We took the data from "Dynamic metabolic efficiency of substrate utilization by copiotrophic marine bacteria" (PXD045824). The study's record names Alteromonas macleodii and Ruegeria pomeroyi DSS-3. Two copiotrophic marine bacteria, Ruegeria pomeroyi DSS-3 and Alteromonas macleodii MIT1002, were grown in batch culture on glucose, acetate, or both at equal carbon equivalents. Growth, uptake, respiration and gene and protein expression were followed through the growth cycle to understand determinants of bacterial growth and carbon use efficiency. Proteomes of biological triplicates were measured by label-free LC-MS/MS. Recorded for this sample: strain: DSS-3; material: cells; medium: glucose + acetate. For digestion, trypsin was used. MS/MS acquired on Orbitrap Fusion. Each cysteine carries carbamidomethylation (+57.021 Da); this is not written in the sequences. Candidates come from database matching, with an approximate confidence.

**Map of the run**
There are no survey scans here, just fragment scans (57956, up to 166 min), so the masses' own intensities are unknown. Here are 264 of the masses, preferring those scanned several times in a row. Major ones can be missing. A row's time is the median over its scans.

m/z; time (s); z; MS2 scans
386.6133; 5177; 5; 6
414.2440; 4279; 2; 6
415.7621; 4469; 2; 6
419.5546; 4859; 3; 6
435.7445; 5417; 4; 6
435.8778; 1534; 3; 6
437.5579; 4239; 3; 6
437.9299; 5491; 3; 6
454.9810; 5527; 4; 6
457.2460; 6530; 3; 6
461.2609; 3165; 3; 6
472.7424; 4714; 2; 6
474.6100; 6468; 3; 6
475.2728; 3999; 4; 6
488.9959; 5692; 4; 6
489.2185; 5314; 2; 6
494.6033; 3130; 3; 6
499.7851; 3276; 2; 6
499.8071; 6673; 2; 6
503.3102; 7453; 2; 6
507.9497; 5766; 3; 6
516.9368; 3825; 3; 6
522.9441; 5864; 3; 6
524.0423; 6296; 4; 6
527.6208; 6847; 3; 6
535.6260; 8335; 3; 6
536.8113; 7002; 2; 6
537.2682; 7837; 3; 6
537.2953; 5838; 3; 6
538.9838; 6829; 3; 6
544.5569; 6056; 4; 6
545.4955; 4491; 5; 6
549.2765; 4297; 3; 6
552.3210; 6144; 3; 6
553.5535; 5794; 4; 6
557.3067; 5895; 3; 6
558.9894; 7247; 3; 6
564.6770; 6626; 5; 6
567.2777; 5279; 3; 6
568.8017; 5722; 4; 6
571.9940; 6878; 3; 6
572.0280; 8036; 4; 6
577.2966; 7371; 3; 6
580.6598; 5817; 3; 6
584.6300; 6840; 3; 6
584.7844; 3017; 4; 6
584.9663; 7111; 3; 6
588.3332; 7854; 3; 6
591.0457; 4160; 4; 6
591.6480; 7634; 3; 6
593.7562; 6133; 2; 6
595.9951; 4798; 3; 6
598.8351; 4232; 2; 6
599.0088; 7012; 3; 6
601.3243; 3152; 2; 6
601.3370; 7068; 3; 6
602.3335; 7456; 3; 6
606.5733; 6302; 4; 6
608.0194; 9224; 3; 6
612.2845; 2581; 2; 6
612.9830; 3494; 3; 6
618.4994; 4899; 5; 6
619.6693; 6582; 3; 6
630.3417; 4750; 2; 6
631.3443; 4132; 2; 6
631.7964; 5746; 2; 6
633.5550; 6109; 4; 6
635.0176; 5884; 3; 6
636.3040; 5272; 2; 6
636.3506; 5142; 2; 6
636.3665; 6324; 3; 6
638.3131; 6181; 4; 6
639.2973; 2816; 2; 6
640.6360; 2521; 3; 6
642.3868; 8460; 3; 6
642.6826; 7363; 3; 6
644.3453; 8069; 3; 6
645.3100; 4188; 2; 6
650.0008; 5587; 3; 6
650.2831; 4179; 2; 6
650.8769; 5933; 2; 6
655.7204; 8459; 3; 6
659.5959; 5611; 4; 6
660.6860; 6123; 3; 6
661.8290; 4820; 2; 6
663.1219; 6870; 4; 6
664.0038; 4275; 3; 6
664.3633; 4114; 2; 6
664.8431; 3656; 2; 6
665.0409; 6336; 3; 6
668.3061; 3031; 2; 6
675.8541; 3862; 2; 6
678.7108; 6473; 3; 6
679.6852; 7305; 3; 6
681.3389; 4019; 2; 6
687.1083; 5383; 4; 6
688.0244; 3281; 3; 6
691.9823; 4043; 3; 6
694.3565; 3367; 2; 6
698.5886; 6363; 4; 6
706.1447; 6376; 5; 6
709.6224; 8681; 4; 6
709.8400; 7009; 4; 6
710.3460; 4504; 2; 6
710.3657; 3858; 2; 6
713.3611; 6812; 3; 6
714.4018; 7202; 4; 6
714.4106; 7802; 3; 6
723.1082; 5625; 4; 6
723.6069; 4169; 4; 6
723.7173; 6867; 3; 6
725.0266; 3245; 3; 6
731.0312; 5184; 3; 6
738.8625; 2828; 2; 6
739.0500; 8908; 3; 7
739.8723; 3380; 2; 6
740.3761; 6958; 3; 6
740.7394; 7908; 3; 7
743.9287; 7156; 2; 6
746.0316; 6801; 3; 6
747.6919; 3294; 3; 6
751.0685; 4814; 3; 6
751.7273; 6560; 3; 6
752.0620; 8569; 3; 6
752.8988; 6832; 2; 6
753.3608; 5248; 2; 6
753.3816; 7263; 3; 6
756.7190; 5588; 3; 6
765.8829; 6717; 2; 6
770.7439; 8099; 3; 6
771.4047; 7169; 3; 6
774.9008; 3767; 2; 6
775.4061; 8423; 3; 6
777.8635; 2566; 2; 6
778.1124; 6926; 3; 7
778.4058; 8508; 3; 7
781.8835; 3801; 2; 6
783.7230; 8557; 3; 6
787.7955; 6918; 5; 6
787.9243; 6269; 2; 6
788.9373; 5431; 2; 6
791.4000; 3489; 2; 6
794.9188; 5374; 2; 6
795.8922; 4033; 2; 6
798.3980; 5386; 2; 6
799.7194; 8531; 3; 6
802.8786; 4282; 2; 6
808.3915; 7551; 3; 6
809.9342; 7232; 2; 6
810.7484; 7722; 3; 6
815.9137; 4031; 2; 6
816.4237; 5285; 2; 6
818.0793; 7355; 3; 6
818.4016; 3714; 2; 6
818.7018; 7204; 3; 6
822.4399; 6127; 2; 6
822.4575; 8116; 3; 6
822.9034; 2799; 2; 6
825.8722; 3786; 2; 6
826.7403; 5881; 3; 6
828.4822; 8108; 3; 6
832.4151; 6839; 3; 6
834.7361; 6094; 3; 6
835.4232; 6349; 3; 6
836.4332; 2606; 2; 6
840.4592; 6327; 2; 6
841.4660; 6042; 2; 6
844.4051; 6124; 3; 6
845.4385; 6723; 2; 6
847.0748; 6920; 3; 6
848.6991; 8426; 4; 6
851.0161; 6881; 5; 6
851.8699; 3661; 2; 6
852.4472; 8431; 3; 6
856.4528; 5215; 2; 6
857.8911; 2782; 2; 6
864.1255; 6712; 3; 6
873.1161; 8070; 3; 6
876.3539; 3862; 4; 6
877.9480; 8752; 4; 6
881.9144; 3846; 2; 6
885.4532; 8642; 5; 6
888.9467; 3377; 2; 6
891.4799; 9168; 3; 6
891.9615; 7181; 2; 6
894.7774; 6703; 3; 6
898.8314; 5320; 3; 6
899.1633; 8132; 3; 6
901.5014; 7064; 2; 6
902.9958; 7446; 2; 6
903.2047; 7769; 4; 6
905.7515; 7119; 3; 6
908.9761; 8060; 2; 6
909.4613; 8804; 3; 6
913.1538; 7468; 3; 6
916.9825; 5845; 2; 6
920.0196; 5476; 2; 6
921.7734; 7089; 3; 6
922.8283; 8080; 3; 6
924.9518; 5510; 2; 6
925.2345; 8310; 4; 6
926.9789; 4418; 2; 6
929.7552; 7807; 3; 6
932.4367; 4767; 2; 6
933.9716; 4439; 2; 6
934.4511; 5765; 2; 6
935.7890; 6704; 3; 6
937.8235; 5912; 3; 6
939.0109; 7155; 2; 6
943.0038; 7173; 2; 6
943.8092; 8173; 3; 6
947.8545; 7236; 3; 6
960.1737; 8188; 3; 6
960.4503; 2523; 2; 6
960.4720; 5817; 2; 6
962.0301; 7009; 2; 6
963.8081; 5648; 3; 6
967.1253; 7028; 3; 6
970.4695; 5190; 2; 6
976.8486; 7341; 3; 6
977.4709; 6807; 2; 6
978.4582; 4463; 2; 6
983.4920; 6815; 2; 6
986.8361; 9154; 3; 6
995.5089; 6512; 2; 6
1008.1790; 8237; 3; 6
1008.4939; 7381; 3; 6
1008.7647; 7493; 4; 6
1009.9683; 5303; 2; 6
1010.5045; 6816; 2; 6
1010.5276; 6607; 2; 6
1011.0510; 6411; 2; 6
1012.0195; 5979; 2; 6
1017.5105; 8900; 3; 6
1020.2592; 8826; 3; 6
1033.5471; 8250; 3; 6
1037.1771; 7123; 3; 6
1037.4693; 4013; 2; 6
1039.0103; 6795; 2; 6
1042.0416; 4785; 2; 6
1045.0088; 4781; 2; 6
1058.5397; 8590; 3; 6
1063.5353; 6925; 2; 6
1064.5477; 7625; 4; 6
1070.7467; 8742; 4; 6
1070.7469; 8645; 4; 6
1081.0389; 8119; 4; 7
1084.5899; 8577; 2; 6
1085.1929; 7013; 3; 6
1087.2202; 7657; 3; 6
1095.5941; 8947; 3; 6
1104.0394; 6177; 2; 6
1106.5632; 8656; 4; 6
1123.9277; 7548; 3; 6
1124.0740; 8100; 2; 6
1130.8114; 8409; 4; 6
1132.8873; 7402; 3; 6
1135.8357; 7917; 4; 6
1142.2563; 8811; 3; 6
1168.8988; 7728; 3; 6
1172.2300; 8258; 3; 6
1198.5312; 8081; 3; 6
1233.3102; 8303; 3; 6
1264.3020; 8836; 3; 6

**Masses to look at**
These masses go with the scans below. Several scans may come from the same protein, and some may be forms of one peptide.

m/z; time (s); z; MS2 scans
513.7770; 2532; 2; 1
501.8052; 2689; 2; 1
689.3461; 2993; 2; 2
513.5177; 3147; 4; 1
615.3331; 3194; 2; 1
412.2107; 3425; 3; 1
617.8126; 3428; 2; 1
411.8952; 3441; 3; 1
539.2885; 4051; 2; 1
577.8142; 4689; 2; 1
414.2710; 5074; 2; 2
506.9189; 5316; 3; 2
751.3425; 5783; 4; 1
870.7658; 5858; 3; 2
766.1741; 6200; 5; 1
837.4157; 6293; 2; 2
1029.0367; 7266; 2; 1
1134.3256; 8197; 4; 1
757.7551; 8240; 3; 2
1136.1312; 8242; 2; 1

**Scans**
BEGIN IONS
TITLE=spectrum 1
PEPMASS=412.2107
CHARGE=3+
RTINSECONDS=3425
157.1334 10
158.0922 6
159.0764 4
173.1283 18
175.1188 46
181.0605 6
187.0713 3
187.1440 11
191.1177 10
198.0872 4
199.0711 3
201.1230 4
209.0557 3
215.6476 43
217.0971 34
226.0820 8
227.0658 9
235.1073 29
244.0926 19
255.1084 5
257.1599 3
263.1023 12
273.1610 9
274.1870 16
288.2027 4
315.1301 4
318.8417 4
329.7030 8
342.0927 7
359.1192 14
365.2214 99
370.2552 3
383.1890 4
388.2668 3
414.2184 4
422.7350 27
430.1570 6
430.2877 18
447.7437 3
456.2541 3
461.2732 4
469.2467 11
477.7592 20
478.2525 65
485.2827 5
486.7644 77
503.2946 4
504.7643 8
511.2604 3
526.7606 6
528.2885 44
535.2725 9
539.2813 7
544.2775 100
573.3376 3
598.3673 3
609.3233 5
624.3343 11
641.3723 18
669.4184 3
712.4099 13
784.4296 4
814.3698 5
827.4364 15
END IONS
Ion assignments:
175.12: y1
274.19: y2
430.29: y3
215.65: y3(2+)
273.16: y4(2+)
329.70: y5(2+)
365.22: y6(2+)
422.74: y7(2+)
486.76: y8(2+)
544.28: y9(2+)
263.10: b2
158.09: y1-NH3
257.16: y2-NH3
528.29: y4-NH3
641.37: y5-NH3
712.41: y6-NH3
827.44: y7-NH3
414.22: y7-NH3(2+)
477.76: y8-H2O(2+)
478.25: y8-NH3(2+)
535.27: y9-H2O(2+)
235.11: a2
159.08: int. DA-CO
187.07: int. DA
244.09: int. DQ
315.13: int. QDA
359.12: int. DQD
430.16: int. DQDA
456.25: int. AIDR
Leading candidate: FDQDAIDRVR (confidence 0.99)

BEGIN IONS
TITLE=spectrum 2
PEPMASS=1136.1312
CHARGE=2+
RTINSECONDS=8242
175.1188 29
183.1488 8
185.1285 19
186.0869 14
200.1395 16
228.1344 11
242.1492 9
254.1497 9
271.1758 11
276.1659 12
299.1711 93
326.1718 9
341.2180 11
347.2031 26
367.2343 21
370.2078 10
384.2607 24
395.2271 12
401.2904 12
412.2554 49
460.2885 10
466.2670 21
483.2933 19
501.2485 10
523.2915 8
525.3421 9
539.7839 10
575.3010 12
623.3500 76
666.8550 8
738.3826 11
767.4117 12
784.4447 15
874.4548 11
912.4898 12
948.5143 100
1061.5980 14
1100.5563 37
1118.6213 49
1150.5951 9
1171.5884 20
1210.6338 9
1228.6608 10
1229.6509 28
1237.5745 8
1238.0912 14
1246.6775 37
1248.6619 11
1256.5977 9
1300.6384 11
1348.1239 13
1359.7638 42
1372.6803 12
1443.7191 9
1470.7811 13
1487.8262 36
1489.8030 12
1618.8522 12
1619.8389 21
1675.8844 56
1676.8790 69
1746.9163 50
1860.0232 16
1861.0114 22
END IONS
Ion assignments:
175.12: y1
276.17: y2
347.20: y3
460.29: y4
623.35: y5
738.38: y6
948.51: y8
1061.60: y9
1118.62: y10
1246.68: y11
1359.76: y12
1487.83: y13
1618.85: y14
1675.88: y15
1746.92: y16
185.13: b2
299.17: b3
412.26: b4
525.34: b5
784.44: b8
912.49: b9
1228.66: y11-H2O
1229.65: y11-NH3
1470.78: y13-NH3
395.23: b4-NH3
767.41: b8-NH3
271.18: a3
384.26: a4
186.09: int. AN
200.14: int. NI-CO
228.13: int. NI
242.15: int. QI
326.17: int. PID
341.22: int. NIL
370.21: int. QIQ
501.25: int. MQIQ
1676.88: y15 M+1
Leading candidate: IANILAGMQIQGLPIDYIATR (confidence 0.99)

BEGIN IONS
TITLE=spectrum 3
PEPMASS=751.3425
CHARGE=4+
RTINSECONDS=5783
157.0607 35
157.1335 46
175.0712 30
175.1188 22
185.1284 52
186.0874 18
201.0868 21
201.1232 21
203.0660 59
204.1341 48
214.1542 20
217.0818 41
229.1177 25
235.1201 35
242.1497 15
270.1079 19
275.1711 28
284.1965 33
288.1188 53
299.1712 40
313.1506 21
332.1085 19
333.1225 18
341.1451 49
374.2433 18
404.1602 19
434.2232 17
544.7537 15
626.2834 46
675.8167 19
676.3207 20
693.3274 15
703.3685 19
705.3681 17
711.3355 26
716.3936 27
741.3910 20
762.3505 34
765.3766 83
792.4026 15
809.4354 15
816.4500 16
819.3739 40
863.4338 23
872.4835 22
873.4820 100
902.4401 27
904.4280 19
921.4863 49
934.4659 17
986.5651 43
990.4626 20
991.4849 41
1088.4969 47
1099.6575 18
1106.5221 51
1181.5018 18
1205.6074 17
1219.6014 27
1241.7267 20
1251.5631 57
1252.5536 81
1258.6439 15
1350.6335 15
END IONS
Ion assignments:
204.13: y2
434.22: y4
765.38: y7
902.44: y8
1088.50: y10
544.75: y10(2+)
1251.56: y11
626.28: y11(2+)
1350.63: y12
675.82: y12(2+)
711.34: y13(2+)
819.37: y15(2+)
203.07: b2
332.11: b3
1181.50: b12
1252.55: b13
175.07: a2
242.15: int. IAG
270.11: int. SEA-H2O
288.12: int. SEA
676.32: y12(2+) M+1
Leading candidate: SDETDPHSIAGAALSEAVYGEHPYATEGK (confidence 0.90)

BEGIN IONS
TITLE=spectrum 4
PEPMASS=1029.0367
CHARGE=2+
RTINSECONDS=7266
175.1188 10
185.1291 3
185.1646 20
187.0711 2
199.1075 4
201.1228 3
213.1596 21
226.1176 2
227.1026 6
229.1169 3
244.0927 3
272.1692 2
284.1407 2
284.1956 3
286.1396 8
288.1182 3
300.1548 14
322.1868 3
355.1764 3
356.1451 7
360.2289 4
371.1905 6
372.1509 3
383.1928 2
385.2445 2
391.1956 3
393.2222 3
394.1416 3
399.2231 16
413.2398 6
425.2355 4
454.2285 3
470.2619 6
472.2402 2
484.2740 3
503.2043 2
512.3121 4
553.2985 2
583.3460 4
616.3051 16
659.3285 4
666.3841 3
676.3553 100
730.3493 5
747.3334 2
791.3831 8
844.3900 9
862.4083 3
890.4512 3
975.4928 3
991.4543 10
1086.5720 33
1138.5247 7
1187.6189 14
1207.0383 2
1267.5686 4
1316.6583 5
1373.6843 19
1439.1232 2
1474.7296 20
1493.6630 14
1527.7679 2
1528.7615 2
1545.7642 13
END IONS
Ion assignments:
175.12: y1
322.19: y2
393.22: y3
676.36: y5
791.38: y6
890.45: y7
1086.57: y9
1187.62: y10
1316.66: y11
1373.68: y12
1474.73: y13
1545.76: y14
213.16: b2
284.20: b3
399.22: b4
512.31: b5
583.35: b6
659.33: y5-NH3
1527.77: y14-H2O
666.38: b7-H2O
185.16: a2
185.13: int. LA
187.07: int. AD
199.11: int. TP
201.12: int. DL-CO
229.12: int. DL
284.14: int. PW
286.14: int. VAD
288.12: int. TGE
300.15: int. ADL
355.18: int. PWA
371.19: int. ADLA
1528.76: y14-H2O M+1
Leading candidate: LVADLATGETPVVDPWAFR (confidence 0.99)

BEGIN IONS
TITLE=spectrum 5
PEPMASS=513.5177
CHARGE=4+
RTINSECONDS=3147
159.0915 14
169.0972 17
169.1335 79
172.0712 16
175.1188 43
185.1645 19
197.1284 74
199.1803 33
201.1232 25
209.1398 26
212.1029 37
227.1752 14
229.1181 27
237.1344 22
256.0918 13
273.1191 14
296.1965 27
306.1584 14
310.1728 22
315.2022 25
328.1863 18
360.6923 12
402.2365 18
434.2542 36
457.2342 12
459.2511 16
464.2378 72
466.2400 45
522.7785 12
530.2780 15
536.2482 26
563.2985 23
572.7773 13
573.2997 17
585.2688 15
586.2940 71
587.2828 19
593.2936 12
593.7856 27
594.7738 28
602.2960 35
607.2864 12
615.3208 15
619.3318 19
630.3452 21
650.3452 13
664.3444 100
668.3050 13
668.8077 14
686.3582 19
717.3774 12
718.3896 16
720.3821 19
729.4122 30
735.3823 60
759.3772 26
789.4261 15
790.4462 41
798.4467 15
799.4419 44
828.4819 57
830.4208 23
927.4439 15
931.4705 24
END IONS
Ion assignments:
434.25: y3
563.30: y4
664.34: y5
735.38: y6
172.07: b2
273.12: b3
602.30: b11(2+)
717.38: y6-H2O
256.09: b3-NH3
593.29: b11-H2O(2+)
593.79: b11-NH3(2+)
619.33: int. PLRHD
720.38: int. PLRHDT
Leading candidate: NGTPLRHDTPNIATEMRK (confidence 0.90)

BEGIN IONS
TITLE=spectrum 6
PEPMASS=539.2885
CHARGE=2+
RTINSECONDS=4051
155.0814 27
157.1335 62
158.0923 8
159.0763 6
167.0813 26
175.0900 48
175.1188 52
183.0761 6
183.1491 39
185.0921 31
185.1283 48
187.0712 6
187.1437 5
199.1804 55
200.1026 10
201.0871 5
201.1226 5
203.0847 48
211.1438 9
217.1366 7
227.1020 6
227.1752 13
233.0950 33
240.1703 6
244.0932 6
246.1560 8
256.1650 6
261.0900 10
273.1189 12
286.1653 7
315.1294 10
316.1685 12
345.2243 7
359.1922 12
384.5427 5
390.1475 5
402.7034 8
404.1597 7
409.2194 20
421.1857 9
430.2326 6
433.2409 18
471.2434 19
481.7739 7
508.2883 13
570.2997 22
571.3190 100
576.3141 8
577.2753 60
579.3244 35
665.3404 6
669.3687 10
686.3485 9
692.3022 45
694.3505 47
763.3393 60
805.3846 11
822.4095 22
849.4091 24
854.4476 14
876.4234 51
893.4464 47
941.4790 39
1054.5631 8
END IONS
Ion assignments:
175.12: y1
409.22: y3
508.29: y4
579.32: y5
694.35: y6
822.41: y7
893.45: y8
185.13: b2
256.17: b3
158.09: y1-NH3
805.38: y7-NH3
402.70: y7-H2O(2+)
876.42: y8-NH3
157.13: a2
315.13: int. AQD
Leading candidate: ALAQDAVSFR (confidence 0.99)
Probably co-isolated: AMLADGVMDR (2+), giving b2 203.08, b3 316.17, y3 421.19, y5 577.28, y6 692.30, y7 763.34

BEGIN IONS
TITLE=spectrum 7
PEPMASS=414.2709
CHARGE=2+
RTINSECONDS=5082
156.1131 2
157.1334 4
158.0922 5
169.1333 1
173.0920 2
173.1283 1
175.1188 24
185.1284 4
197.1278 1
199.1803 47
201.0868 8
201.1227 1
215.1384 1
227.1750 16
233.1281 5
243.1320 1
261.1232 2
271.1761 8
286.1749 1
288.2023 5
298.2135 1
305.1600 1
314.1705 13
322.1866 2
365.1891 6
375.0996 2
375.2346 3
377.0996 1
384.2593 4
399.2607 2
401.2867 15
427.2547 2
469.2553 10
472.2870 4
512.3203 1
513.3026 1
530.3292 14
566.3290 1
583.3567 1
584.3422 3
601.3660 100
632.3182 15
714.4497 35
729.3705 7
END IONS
Ion assignments:
175.12: y1
288.20: y2
401.29: y3
530.33: y4
601.37: y5
714.45: y6
227.18: b2
298.21: b3
427.25: b4
158.09: y1-NH3
271.18: y2-NH3
384.26: y3-NH3
512.32: y4-H2O
513.30: y4-NH3
583.36: y5-H2O
584.34: y5-NH3
199.18: a2
399.26: a4
157.13: int. LA-CO
173.09: int. AE-CO
185.13: int. LA
201.09: int. AE
215.14: int. EL-CO
243.13: int. EL
314.17: int. LAE
Leading candidate: ILAELLR (confidence 0.99)

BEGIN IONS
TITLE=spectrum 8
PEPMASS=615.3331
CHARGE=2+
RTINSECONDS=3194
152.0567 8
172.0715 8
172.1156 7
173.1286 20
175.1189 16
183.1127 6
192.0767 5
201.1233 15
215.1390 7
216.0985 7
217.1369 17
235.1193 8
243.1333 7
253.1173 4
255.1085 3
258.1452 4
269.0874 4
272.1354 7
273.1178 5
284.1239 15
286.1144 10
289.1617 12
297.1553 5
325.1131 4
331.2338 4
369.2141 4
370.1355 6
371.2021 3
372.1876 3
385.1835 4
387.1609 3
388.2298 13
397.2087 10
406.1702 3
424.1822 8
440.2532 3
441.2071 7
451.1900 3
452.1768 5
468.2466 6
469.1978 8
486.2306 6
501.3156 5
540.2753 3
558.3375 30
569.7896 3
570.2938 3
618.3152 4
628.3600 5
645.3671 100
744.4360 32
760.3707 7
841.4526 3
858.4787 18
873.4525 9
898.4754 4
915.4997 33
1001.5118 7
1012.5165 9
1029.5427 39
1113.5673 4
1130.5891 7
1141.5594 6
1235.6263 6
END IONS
Ion assignments:
175.12: y1
289.16: y2
388.23: y3
501.32: y4
558.34: y5
645.37: y6
744.44: y7
858.48: y8
915.50: y9
1029.54: y10
1130.59: y11
201.12: b2
372.19: b4
486.23: b5
272.14: y2-NH3
371.20: y3-NH3
841.45: y8-NH3
898.48: y9-NH3
1012.52: y10-NH3
1113.57: y11-NH3
183.11: b2-H2O
297.16: b3-H2O
173.13: a2
172.07: int. NG
216.10: int. TN
255.11: int. TNG-H2O
258.15: int. SGL
273.12: int. TNG
286.11: int. NGN
385.18: int. NGNV
387.16: int. TNGN
Leading candidate: VTNGNVSGLVNR (confidence 0.99)

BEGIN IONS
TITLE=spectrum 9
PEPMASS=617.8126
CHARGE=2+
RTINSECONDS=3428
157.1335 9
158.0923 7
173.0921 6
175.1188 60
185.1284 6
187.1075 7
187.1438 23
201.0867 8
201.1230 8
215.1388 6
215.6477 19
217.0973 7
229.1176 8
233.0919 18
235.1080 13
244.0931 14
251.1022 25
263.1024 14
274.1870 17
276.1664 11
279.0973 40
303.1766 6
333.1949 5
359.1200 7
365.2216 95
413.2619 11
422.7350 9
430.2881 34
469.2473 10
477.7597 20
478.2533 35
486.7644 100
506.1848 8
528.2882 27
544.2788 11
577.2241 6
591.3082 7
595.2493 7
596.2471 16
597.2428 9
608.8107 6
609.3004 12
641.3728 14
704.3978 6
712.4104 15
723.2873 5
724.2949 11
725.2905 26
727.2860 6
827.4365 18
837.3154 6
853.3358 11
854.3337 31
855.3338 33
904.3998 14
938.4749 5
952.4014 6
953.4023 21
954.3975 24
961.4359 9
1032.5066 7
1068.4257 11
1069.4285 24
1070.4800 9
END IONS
Same neutral mass as scan 1, at another charge and at about the same time. Shared peaks include that scan's b2, y1, y2, y3, y6(2+), y7(2+), y8(2+) and y9(2+).
Ion assignments:
175.12: y1
274.19: y2
430.29: y3
365.22: y6(2+)
422.74: y7(2+)
486.76: y8(2+)
544.28: y9(2+)
263.10: b2
506.18: b4
577.22: b5
961.44: b8
158.09: y1-NH3
413.26: y3-NH3
528.29: y4-NH3
641.37: y5-NH3
712.41: y6-NH3
827.44: y7-NH3
477.76: y8-H2O(2+)
478.25: y8-NH3(2+)
235.11: a2
608.81: precursor-H2O(2+)
609.30: precursor-NH3(2+)
157.13: int. AI-CO
185.13: int. AI
201.12: int. ID-CO
229.12: int. ID
244.09: int. DQ
359.12: int. DQD
Leading candidate: FDQDAIDRVR (confidence 0.99)

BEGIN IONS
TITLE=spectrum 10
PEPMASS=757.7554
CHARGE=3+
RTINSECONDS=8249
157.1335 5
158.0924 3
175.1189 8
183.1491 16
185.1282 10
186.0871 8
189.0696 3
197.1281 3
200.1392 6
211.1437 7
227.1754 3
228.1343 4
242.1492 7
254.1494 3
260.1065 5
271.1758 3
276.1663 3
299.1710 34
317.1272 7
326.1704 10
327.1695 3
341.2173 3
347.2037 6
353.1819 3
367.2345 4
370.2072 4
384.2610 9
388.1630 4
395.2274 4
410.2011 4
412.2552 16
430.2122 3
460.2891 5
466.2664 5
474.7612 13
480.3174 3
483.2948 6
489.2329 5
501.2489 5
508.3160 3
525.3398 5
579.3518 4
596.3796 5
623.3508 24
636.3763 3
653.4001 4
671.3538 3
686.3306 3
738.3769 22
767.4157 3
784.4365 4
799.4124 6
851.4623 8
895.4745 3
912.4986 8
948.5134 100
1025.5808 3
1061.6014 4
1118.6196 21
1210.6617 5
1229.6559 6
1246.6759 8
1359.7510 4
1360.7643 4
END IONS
The same neutral mass as scan 2, in a different charge state and at about the same time. Shared peaks include that scan's y4, y5, y6, y8, y9, y10, y11 and y12.
Ion assignments:
175.12: y1
276.17: y2
347.20: y3
460.29: y4
623.35: y5
738.38: y6
851.46: y7
948.51: y8
474.76: y8(2+)
1061.60: y9
1118.62: y10
1246.68: y11
1359.75: y12
185.13: b2
299.17: b3
412.26: b4
525.34: b5
596.38: b6
653.40: b7
784.44: b8
912.50: b9
1025.58: b10
1210.66: b12
158.09: y1-NH3
1229.66: y11-NH3
395.23: b4-NH3
508.32: b5-NH3
579.35: b6-NH3
636.38: b7-NH3
767.42: b8-NH3
895.47: b9-NH3
157.13: a2
271.18: a3
384.26: a4
183.15: int. LP-CO
186.09: int. AN
189.07: int. GM
200.14: int. NI-CO
211.14: int. LP
227.18: int. IL
228.13: int. NI
242.15: int. QI
260.11: int. MQ
317.13: int. GMQ
326.17: int. PID
341.22: int. NIL
370.21: int. QIQ
388.16: int. AGMQ
430.21: int. GMQI
489.23: int. PIDY
501.25: int. MQIQ
1360.76: y12 M+1
Leading candidate: IANILAGMQIQGLPIDYIATR (confidence 0.99)

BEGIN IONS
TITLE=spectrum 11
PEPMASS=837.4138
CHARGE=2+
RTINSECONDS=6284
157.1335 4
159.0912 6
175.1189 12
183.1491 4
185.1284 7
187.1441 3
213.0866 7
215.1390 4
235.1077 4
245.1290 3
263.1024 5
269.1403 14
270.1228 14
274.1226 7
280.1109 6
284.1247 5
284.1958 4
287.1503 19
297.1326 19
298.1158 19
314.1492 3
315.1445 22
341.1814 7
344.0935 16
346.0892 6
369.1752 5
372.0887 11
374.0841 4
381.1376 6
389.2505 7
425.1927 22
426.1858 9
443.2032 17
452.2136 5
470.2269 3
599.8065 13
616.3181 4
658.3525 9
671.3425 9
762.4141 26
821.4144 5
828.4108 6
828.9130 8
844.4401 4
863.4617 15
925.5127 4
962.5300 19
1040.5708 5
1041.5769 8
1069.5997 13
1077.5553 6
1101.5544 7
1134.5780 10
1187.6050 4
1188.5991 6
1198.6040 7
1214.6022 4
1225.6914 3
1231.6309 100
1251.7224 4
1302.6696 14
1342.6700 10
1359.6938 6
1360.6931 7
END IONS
Ion assignments:
175.12: y1
389.25: y3
762.41: y6
863.46: y7
962.53: y8
1077.56: y9
1134.58: y10
1231.63: y11
616.32: y11(2+)
1359.69: y12
315.14: b2
443.20: b3
1214.60: y11-NH3
1342.67: y12-NH3
671.34: y12-H2O(2+)
297.13: b2-H2O
298.12: b2-NH3
425.19: b3-H2O
287.15: a2
828.41: precursor-H2O(2+)
187.14: int. LT-CO
215.14: int. LT
245.13: int. PF
369.18: int. PGDV
470.23: int. PGDVT
159.09: immonium W
828.91: precursor-H2O(2+) M+1
1360.69: y12 M+1
Leading candidate: QWQPGDVTPFELTR (confidence 0.99)

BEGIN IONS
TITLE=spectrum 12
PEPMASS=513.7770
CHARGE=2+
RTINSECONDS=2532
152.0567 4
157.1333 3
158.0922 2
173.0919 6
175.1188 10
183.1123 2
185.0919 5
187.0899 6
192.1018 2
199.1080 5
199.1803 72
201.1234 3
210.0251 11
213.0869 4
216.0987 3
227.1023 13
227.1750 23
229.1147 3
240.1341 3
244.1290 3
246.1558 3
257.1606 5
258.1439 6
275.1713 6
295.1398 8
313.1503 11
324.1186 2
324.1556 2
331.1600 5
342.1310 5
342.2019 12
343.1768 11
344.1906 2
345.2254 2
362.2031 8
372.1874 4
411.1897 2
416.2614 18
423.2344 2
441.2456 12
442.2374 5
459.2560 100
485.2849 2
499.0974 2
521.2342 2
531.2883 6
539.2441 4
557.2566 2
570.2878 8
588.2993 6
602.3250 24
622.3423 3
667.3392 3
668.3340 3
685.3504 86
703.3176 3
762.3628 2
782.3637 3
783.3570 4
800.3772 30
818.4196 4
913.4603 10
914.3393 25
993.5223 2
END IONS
Ion assignments:
275.17: y2
362.20: y3
459.26: y4
588.30: y5
685.35: y6
343.18: y6(2+)
800.38: y7
913.46: y8
227.18: b2
342.20: b3
257.16: y2-H2O
258.14: y2-NH3
344.19: y3-H2O
441.25: y4-H2O
570.29: y5-H2O
667.34: y6-H2O
782.36: y7-H2O
783.36: y7-NH3
199.18: a2
185.09: int. PS
199.11: int. PE-CO
213.09: int. DP
216.10: int. SQ
227.10: int. PE
295.14: int. PSQ-H2O
313.15: int. PSQ
324.12: int. DPE-H2O
324.16: int. PEP
342.13: int. DPE
411.19: int. PEPS
539.24: int. PEPSQ
Leading candidate: ILDPEPSQK (confidence 0.99)

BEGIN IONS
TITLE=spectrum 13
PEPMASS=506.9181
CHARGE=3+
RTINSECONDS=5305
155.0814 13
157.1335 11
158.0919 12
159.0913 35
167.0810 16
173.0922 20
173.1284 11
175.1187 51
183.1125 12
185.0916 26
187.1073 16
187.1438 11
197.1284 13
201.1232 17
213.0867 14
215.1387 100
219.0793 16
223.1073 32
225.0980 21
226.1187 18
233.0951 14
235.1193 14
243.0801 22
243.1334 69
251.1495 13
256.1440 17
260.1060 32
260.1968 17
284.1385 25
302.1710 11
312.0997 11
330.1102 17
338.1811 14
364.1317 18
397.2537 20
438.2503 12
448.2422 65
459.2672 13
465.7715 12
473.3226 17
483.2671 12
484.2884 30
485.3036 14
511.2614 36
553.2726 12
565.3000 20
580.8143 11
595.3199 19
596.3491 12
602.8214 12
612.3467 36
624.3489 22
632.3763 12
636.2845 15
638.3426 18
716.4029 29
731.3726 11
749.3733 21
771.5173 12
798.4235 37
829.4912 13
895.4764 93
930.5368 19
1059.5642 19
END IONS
Ion assignments:
260.20: y2
397.25: y3
484.29: y4
612.35: y5
798.42: y6
895.48: y7
448.24: y7(2+)
243.13: b2
595.32: y5-NH3
215.14: a2
338.18: int. SHL
636.28: int. PWQSH
749.37: int. PWQSHL
159.09: immonium W
Leading candidate: LEMSYPWQSHLK (confidence 0.99)
Probably co-isolated: RPQELPYFGPLAK (3+), giving y5 485.30, b4 511.26, b5 624.35, y6 632.38

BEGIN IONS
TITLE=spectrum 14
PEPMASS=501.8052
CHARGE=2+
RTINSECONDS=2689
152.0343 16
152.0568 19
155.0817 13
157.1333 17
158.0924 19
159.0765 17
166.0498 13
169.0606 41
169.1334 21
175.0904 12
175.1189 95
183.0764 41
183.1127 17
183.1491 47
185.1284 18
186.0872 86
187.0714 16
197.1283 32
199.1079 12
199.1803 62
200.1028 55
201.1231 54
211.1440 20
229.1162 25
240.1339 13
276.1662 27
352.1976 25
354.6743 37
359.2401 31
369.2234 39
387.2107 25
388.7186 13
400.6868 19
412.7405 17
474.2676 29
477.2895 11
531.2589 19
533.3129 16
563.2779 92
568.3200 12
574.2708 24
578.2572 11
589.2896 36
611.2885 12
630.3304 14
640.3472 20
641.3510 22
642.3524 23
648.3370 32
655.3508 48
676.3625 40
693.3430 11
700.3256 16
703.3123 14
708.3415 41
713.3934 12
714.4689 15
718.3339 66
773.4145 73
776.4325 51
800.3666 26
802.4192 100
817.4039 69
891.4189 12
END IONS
Ion assignments:
533.31: y5
648.34: y6
776.43: y7
388.72: y7(2+)
630.33: y6-H2O
640.35: b6-H2O
199.18: a2
Leading candidate: LIKDGMVVK (confidence 0.90)
Probably co-isolated: GQVEDDLAR (2+), giving y1 175.12, b2 186.09, y3 359.24, y4 474.27, y5 589.29, y6 718.33, y7 817.40

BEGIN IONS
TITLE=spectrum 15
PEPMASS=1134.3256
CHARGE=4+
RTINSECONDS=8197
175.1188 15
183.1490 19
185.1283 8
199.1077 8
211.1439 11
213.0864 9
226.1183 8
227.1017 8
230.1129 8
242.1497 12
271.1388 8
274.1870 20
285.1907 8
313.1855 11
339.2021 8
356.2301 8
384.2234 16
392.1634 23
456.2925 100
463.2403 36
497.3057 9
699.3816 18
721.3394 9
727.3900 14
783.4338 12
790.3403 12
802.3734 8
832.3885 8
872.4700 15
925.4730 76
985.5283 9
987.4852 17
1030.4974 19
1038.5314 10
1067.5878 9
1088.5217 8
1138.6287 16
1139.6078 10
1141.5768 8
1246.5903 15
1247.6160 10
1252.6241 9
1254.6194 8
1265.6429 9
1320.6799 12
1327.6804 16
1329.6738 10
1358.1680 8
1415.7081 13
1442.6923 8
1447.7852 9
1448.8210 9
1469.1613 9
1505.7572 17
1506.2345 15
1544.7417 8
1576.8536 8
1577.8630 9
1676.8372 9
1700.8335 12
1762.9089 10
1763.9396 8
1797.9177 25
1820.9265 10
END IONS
Ion assignments: none made
Leading candidate: no peptide assigned

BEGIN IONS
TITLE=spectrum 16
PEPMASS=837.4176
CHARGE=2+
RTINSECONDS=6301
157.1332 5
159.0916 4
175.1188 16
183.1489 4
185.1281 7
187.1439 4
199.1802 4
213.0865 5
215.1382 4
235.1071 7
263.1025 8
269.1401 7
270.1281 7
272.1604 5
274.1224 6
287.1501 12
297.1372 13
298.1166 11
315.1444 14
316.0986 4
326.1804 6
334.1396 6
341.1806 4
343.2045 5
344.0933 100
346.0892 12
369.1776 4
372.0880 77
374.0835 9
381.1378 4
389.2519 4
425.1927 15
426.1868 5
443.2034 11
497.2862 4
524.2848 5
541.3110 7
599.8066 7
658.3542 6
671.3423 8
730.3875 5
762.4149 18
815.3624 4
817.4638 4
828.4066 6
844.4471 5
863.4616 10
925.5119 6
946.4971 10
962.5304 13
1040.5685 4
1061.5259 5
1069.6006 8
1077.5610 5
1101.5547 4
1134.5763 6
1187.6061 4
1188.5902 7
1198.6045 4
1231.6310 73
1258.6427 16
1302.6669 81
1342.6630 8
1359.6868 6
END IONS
Same precursor as scan 11 and at about the same time. Shared peaks include that scan's y3, y6, y7, y8, y9, y10, y11 and y12.
Ion assignments:
175.12: y1
389.25: y3
762.41: y6
863.46: y7
962.53: y8
1077.56: y9
1134.58: y10
1231.63: y11
1359.69: y12
315.14: b2
443.20: b3
1342.66: y12-NH3
671.34: y12-H2O(2+)
297.14: b2-H2O
298.12: b2-NH3
425.19: b3-H2O
287.15: a2
828.41: precursor-H2O(2+)
369.18: int. PGDV
159.09: immonium W
Leading candidate: QWQPGDVTPFELTR (confidence 0.99)

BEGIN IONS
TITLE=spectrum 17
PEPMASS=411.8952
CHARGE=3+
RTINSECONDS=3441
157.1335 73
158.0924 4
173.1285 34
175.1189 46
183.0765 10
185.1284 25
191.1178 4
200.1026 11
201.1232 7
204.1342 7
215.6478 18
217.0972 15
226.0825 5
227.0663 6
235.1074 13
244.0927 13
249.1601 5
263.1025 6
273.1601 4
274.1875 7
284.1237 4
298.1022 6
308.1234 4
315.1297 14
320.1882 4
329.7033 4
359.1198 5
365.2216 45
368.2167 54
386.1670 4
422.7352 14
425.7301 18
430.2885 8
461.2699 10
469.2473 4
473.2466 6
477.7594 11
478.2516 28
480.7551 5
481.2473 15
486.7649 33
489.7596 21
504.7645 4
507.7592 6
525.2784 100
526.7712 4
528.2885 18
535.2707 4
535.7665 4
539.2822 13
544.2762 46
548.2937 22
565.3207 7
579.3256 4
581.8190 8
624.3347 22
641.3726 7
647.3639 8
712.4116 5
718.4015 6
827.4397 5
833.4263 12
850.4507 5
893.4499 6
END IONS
Relative to scan 6, this peptide measures about 156.10 Da heavier. The peaks in common include scan 6's b2 and y1. Shifted by that mass: scan 6's y3 to 565.32 (y4 here), y6 to 850.45 (y7 here).
Ion assignments:
175.12: y1
565.32: y4
368.22: y6(2+)
850.45: y7
425.73: y7(2+)
489.76: y8(2+)
525.28: y9(2+)
581.82: y10(2+)
185.13: b2
158.09: y1-NH3
548.29: y4-NH3
647.36: y5-NH3
718.40: y6-NH3
833.43: y7-NH3
480.76: y8-H2O(2+)
157.13: a2
200.10: int. AQ
217.10: int. SF-H2O
235.11: int. SF
244.09: int. QD
315.13: int. AQD
386.17: int. AQDA
Leading candidate: ALAQDAVSFRR (confidence 0.99)

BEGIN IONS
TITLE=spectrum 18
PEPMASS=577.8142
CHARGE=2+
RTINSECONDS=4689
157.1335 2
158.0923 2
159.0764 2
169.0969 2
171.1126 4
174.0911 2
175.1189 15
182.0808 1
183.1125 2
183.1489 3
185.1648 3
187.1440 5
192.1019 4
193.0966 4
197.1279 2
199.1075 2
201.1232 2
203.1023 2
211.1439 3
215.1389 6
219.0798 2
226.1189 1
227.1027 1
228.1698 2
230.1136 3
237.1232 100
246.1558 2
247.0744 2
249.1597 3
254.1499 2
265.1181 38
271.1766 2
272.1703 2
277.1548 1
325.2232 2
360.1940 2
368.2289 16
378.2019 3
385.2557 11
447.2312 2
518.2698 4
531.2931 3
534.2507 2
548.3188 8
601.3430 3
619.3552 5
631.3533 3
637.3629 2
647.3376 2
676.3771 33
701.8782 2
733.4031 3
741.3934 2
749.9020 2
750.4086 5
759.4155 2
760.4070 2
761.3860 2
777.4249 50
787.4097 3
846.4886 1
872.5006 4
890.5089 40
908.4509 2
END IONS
Ion assignments:
175.12: y1
385.26: y3
548.32: y4
619.36: y5
676.38: y6
777.42: y7
890.51: y8
265.12: b2
378.20: b3
158.09: y1-NH3
271.18: y2-NH3
368.23: y3-NH3
531.29: y4-NH3
759.42: y7-H2O
872.50: y8-H2O
360.19: b3-H2O
237.12: a2
159.08: int. TG
183.15: int. PL-CO
187.14: int. LT-CO
197.13: int. LT-H2O
211.14: int. PL
215.14: int. LT
230.11: int. TGA
249.16: int. YL-CO
277.15: int. YL
Leading candidate: TYLTGAYPLR (confidence 0.99)

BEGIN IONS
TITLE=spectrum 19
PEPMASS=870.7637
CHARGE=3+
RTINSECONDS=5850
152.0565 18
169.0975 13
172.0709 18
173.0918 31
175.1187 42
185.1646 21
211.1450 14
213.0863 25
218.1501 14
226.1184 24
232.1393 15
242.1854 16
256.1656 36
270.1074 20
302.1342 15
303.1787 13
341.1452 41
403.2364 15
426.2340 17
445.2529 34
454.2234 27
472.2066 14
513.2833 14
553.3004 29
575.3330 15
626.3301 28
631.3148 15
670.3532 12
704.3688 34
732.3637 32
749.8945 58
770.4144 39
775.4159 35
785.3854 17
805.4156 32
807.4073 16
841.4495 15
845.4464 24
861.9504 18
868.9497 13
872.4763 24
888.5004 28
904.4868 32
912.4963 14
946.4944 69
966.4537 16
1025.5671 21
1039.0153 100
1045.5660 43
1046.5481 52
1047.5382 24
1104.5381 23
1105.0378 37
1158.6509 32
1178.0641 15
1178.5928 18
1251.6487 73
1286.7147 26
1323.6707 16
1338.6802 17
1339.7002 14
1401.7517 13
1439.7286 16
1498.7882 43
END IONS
Ion assignments:
175.12: y1
303.18: y3
770.41: y8
841.45: y9
912.50: y10
1323.67: y13
868.95: y17(2+)
1039.02: y20(2+)
1104.54: y21(2+)
1178.06: y22(2+)
256.17: b3
403.24: b4
631.31: b6
341.15: int. PQD
1105.04: y21(2+) M+1
Leading candidate: AALFMPQDGRAEPQWAAPAVAEGAR (confidence 0.90)
Probably co-isolated: KLPDGALVTLTADAAAGR (2+), giving y2 232.14, b2 242.19, y5 445.25, y8 732.36, y9 845.45, y10 946.49, y11 1045.57, y12 1158.65, y14 1286.71, y16 1498.79

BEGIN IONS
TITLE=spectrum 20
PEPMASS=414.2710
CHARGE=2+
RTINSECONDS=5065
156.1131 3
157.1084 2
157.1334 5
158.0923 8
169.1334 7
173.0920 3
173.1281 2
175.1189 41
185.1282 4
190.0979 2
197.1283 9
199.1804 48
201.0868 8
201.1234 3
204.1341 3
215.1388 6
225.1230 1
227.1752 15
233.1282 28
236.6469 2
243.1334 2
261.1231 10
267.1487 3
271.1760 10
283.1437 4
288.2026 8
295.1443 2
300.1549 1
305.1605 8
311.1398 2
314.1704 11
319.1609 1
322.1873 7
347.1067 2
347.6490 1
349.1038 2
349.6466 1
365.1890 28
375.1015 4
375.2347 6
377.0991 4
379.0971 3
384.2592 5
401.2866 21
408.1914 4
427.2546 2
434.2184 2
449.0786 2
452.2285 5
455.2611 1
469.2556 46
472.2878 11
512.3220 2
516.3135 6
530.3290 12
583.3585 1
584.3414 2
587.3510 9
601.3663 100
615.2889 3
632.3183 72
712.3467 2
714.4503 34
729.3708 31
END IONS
The same precursor as scan 7 and at about the same time. The peaks in common include that scan's b2, b4, y1, y2, y3, y4, y5 and y6.
Ion assignments:
175.12: y1
288.20: y2
401.29: y3
530.33: y4
601.37: y5
714.45: y6
227.18: b2
427.25: b4
157.11: y1-H2O
158.09: y1-NH3
271.18: y2-NH3
384.26: y3-NH3
512.32: y4-H2O
583.36: y5-H2O
584.34: y5-NH3
199.18: a2
157.13: int. LA-CO
173.09: int. AE-CO
185.13: int. LA
201.09: int. AE
215.14: int. EL-CO
225.12: int. EL-H2O
243.13: int. EL
314.17: int. LAE
Leading candidate: ILAELLR (confidence 0.99)

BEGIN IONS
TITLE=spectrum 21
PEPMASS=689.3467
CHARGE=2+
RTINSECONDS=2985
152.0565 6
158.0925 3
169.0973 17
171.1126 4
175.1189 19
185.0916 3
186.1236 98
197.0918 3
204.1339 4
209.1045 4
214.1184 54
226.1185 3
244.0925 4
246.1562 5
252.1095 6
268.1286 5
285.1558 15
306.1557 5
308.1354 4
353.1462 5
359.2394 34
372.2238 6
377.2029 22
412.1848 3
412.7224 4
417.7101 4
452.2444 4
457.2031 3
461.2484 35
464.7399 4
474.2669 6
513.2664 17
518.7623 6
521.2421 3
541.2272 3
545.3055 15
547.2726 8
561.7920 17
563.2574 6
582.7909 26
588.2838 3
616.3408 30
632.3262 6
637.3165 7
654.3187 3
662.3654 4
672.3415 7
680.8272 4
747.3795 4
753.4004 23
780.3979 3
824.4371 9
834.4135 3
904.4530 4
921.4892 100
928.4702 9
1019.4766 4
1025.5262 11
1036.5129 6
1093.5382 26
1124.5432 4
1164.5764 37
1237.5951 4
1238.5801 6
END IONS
Ion assignments:
175.12: y1
246.16: y2
359.24: y3
474.27: y4
545.31: y5
616.34: y6
753.40: y7
377.20: y7(2+)
824.44: y8
412.72: y8(2+)
921.49: y9
461.25: y9(2+)
1036.51: y10
518.76: y10(2+)
1093.54: y11
547.27: y11(2+)
1164.58: y12
582.79: y12(2+)
632.33: y13(2+)
214.12: b2
285.16: b3
457.20: b5
158.09: y1-NH3
452.24: y9-H2O(2+)
197.09: b2-NH3
268.13: b3-NH3
186.12: a2
680.83: precursor-NH3(2+)
169.10: int. PA
171.11: int. VA
209.10: int. AH
244.09: int. AGD
306.16: int. PAH
563.26: int. PAHAAD
Leading candidate: NVAGDPAHAADLAR (confidence 0.99)

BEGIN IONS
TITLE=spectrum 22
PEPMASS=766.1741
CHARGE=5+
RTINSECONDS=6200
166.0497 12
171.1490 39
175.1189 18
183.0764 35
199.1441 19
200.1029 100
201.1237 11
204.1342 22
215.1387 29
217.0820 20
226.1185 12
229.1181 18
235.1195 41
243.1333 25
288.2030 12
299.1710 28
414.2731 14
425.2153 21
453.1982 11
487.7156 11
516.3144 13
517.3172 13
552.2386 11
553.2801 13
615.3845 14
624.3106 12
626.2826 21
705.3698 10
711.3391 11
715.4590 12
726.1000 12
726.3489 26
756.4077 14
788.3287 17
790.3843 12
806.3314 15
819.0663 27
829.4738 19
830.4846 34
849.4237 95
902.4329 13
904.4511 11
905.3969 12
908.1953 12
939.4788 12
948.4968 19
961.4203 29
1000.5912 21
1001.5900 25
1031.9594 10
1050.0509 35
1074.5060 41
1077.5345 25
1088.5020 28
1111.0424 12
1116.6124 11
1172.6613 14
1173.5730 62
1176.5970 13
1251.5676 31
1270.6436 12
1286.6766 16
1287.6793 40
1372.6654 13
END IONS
Relative to scan 3, this peptide measures about 824.49 Da heavier. Recurring here: that scan's y2, y8, y10, y11, y11(2+) and y13(2+).
Ion assignments:
204.13: y2
902.43: y8
1088.50: y10
1251.57: y11
626.28: y11(2+)
711.34: y13(2+)
1111.04: y22(2+)
819.07: y24(3+)
200.10: b2
299.17: b3
1372.67: b13
939.48: b18(2+)
183.08: b2-NH3
Leading candidate: AQVLSGLRSDETDPHSIAGAALSEAVYGEHPYATEGK (confidence 0.90)

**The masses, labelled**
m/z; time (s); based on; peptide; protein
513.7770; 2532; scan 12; ILDPEPSQK; Amino acid deaminase, putative (Q5LWB4)
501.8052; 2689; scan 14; LIKDGMVVK; Transcriptional regulator, MarR family (Q5LLB8)
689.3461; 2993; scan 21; NVAGDPAHAADLAR; Phosphonate monoester hydrolase, putative (Q5LKJ1)
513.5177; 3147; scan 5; NGTPLRHDTPNIATEMRK; Phosphonate monoester hydrolase, putative (Q5LKJ1)
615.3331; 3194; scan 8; VTNGNVSGLVNR; Transcriptional regulator, MarR family (Q5LLB8)
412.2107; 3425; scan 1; FDQDAIDRVR; Peptidase, M16 family (Q5LN42)
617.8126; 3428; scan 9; FDQDAIDRVR; Peptidase, M16 family (Q5LN42)
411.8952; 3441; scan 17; ALAQDAVSFRR; Phosphonate monoester hydrolase, putative (Q5LKJ1)
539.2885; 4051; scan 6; ALAQDAVSFR; Phosphonate monoester hydrolase, putative (Q5LKJ1)
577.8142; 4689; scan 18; TYLTGAYPLR; Peptidase, M16 family (Q5LN42)
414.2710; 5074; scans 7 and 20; ILAELLR; Transcriptional regulator, MarR family (Q5LLB8)
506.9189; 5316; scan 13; LEMSYPWQSHLK; Phosphonate monoester hydrolase, putative (Q5LKJ1)
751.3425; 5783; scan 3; SDETDPHSIAGAALSEAVYGEHPYATEGK; Peptidase, M16 family (Q5LN42)
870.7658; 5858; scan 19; AALFMPQDGRAEPQWAAPAVAEGAR; Amino acid deaminase, putative (Q5LWB4)
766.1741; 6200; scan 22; AQVLSGLRSDETDPHSIAGAALSEAVYGEHPYATEGK; Peptidase, M16 family (Q5LN42)
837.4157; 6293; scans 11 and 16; QWQPGDVTPFELTR; Amino acid deaminase, putative (Q5LWB4)
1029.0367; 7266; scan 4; LVADLATGETPVVDPWAFR; Amino acid deaminase, putative (Q5LWB4)
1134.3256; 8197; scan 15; unknown; -
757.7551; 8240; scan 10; IANILAGMQIQGLPIDYIATR; Peptidase, M16 family (Q5LN42)
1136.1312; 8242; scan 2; IANILAGMQIQGLPIDYIATR; Peptidase, M16 family (Q5LN42)

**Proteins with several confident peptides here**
- Scans 1, 2, 3, 9, 10, 18 and 22: 5 peptides of Peptidase, M16 family (SPO3370, Q5LN42). These scans cover residues 132-178, 360-369 and 376-396 of its 436 residues.
- Scans 4, 11, 12, 16 and 19: 4 peptides of Amino acid deaminase, putative (SPO0428, Q5LWB4). These scans cover residues 150-174, 319-341 and 409-427 of its 443 residues.
- Scans 5, 6, 13, 17 and 21: 5 peptides of Phosphonate monoester hydrolase, putative (SPOA0390, Q5LKJ1). These scans cover residues 35-45, 74-91, 136-147 and 462-475 of its 509 residues.
- Scans 7, 8, 14 and 20: 3 peptides of Transcriptional regulator, MarR family (SPOA0452, Q5LLB8). These scans cover residues 71-91 and 123-129 of its 157 residues.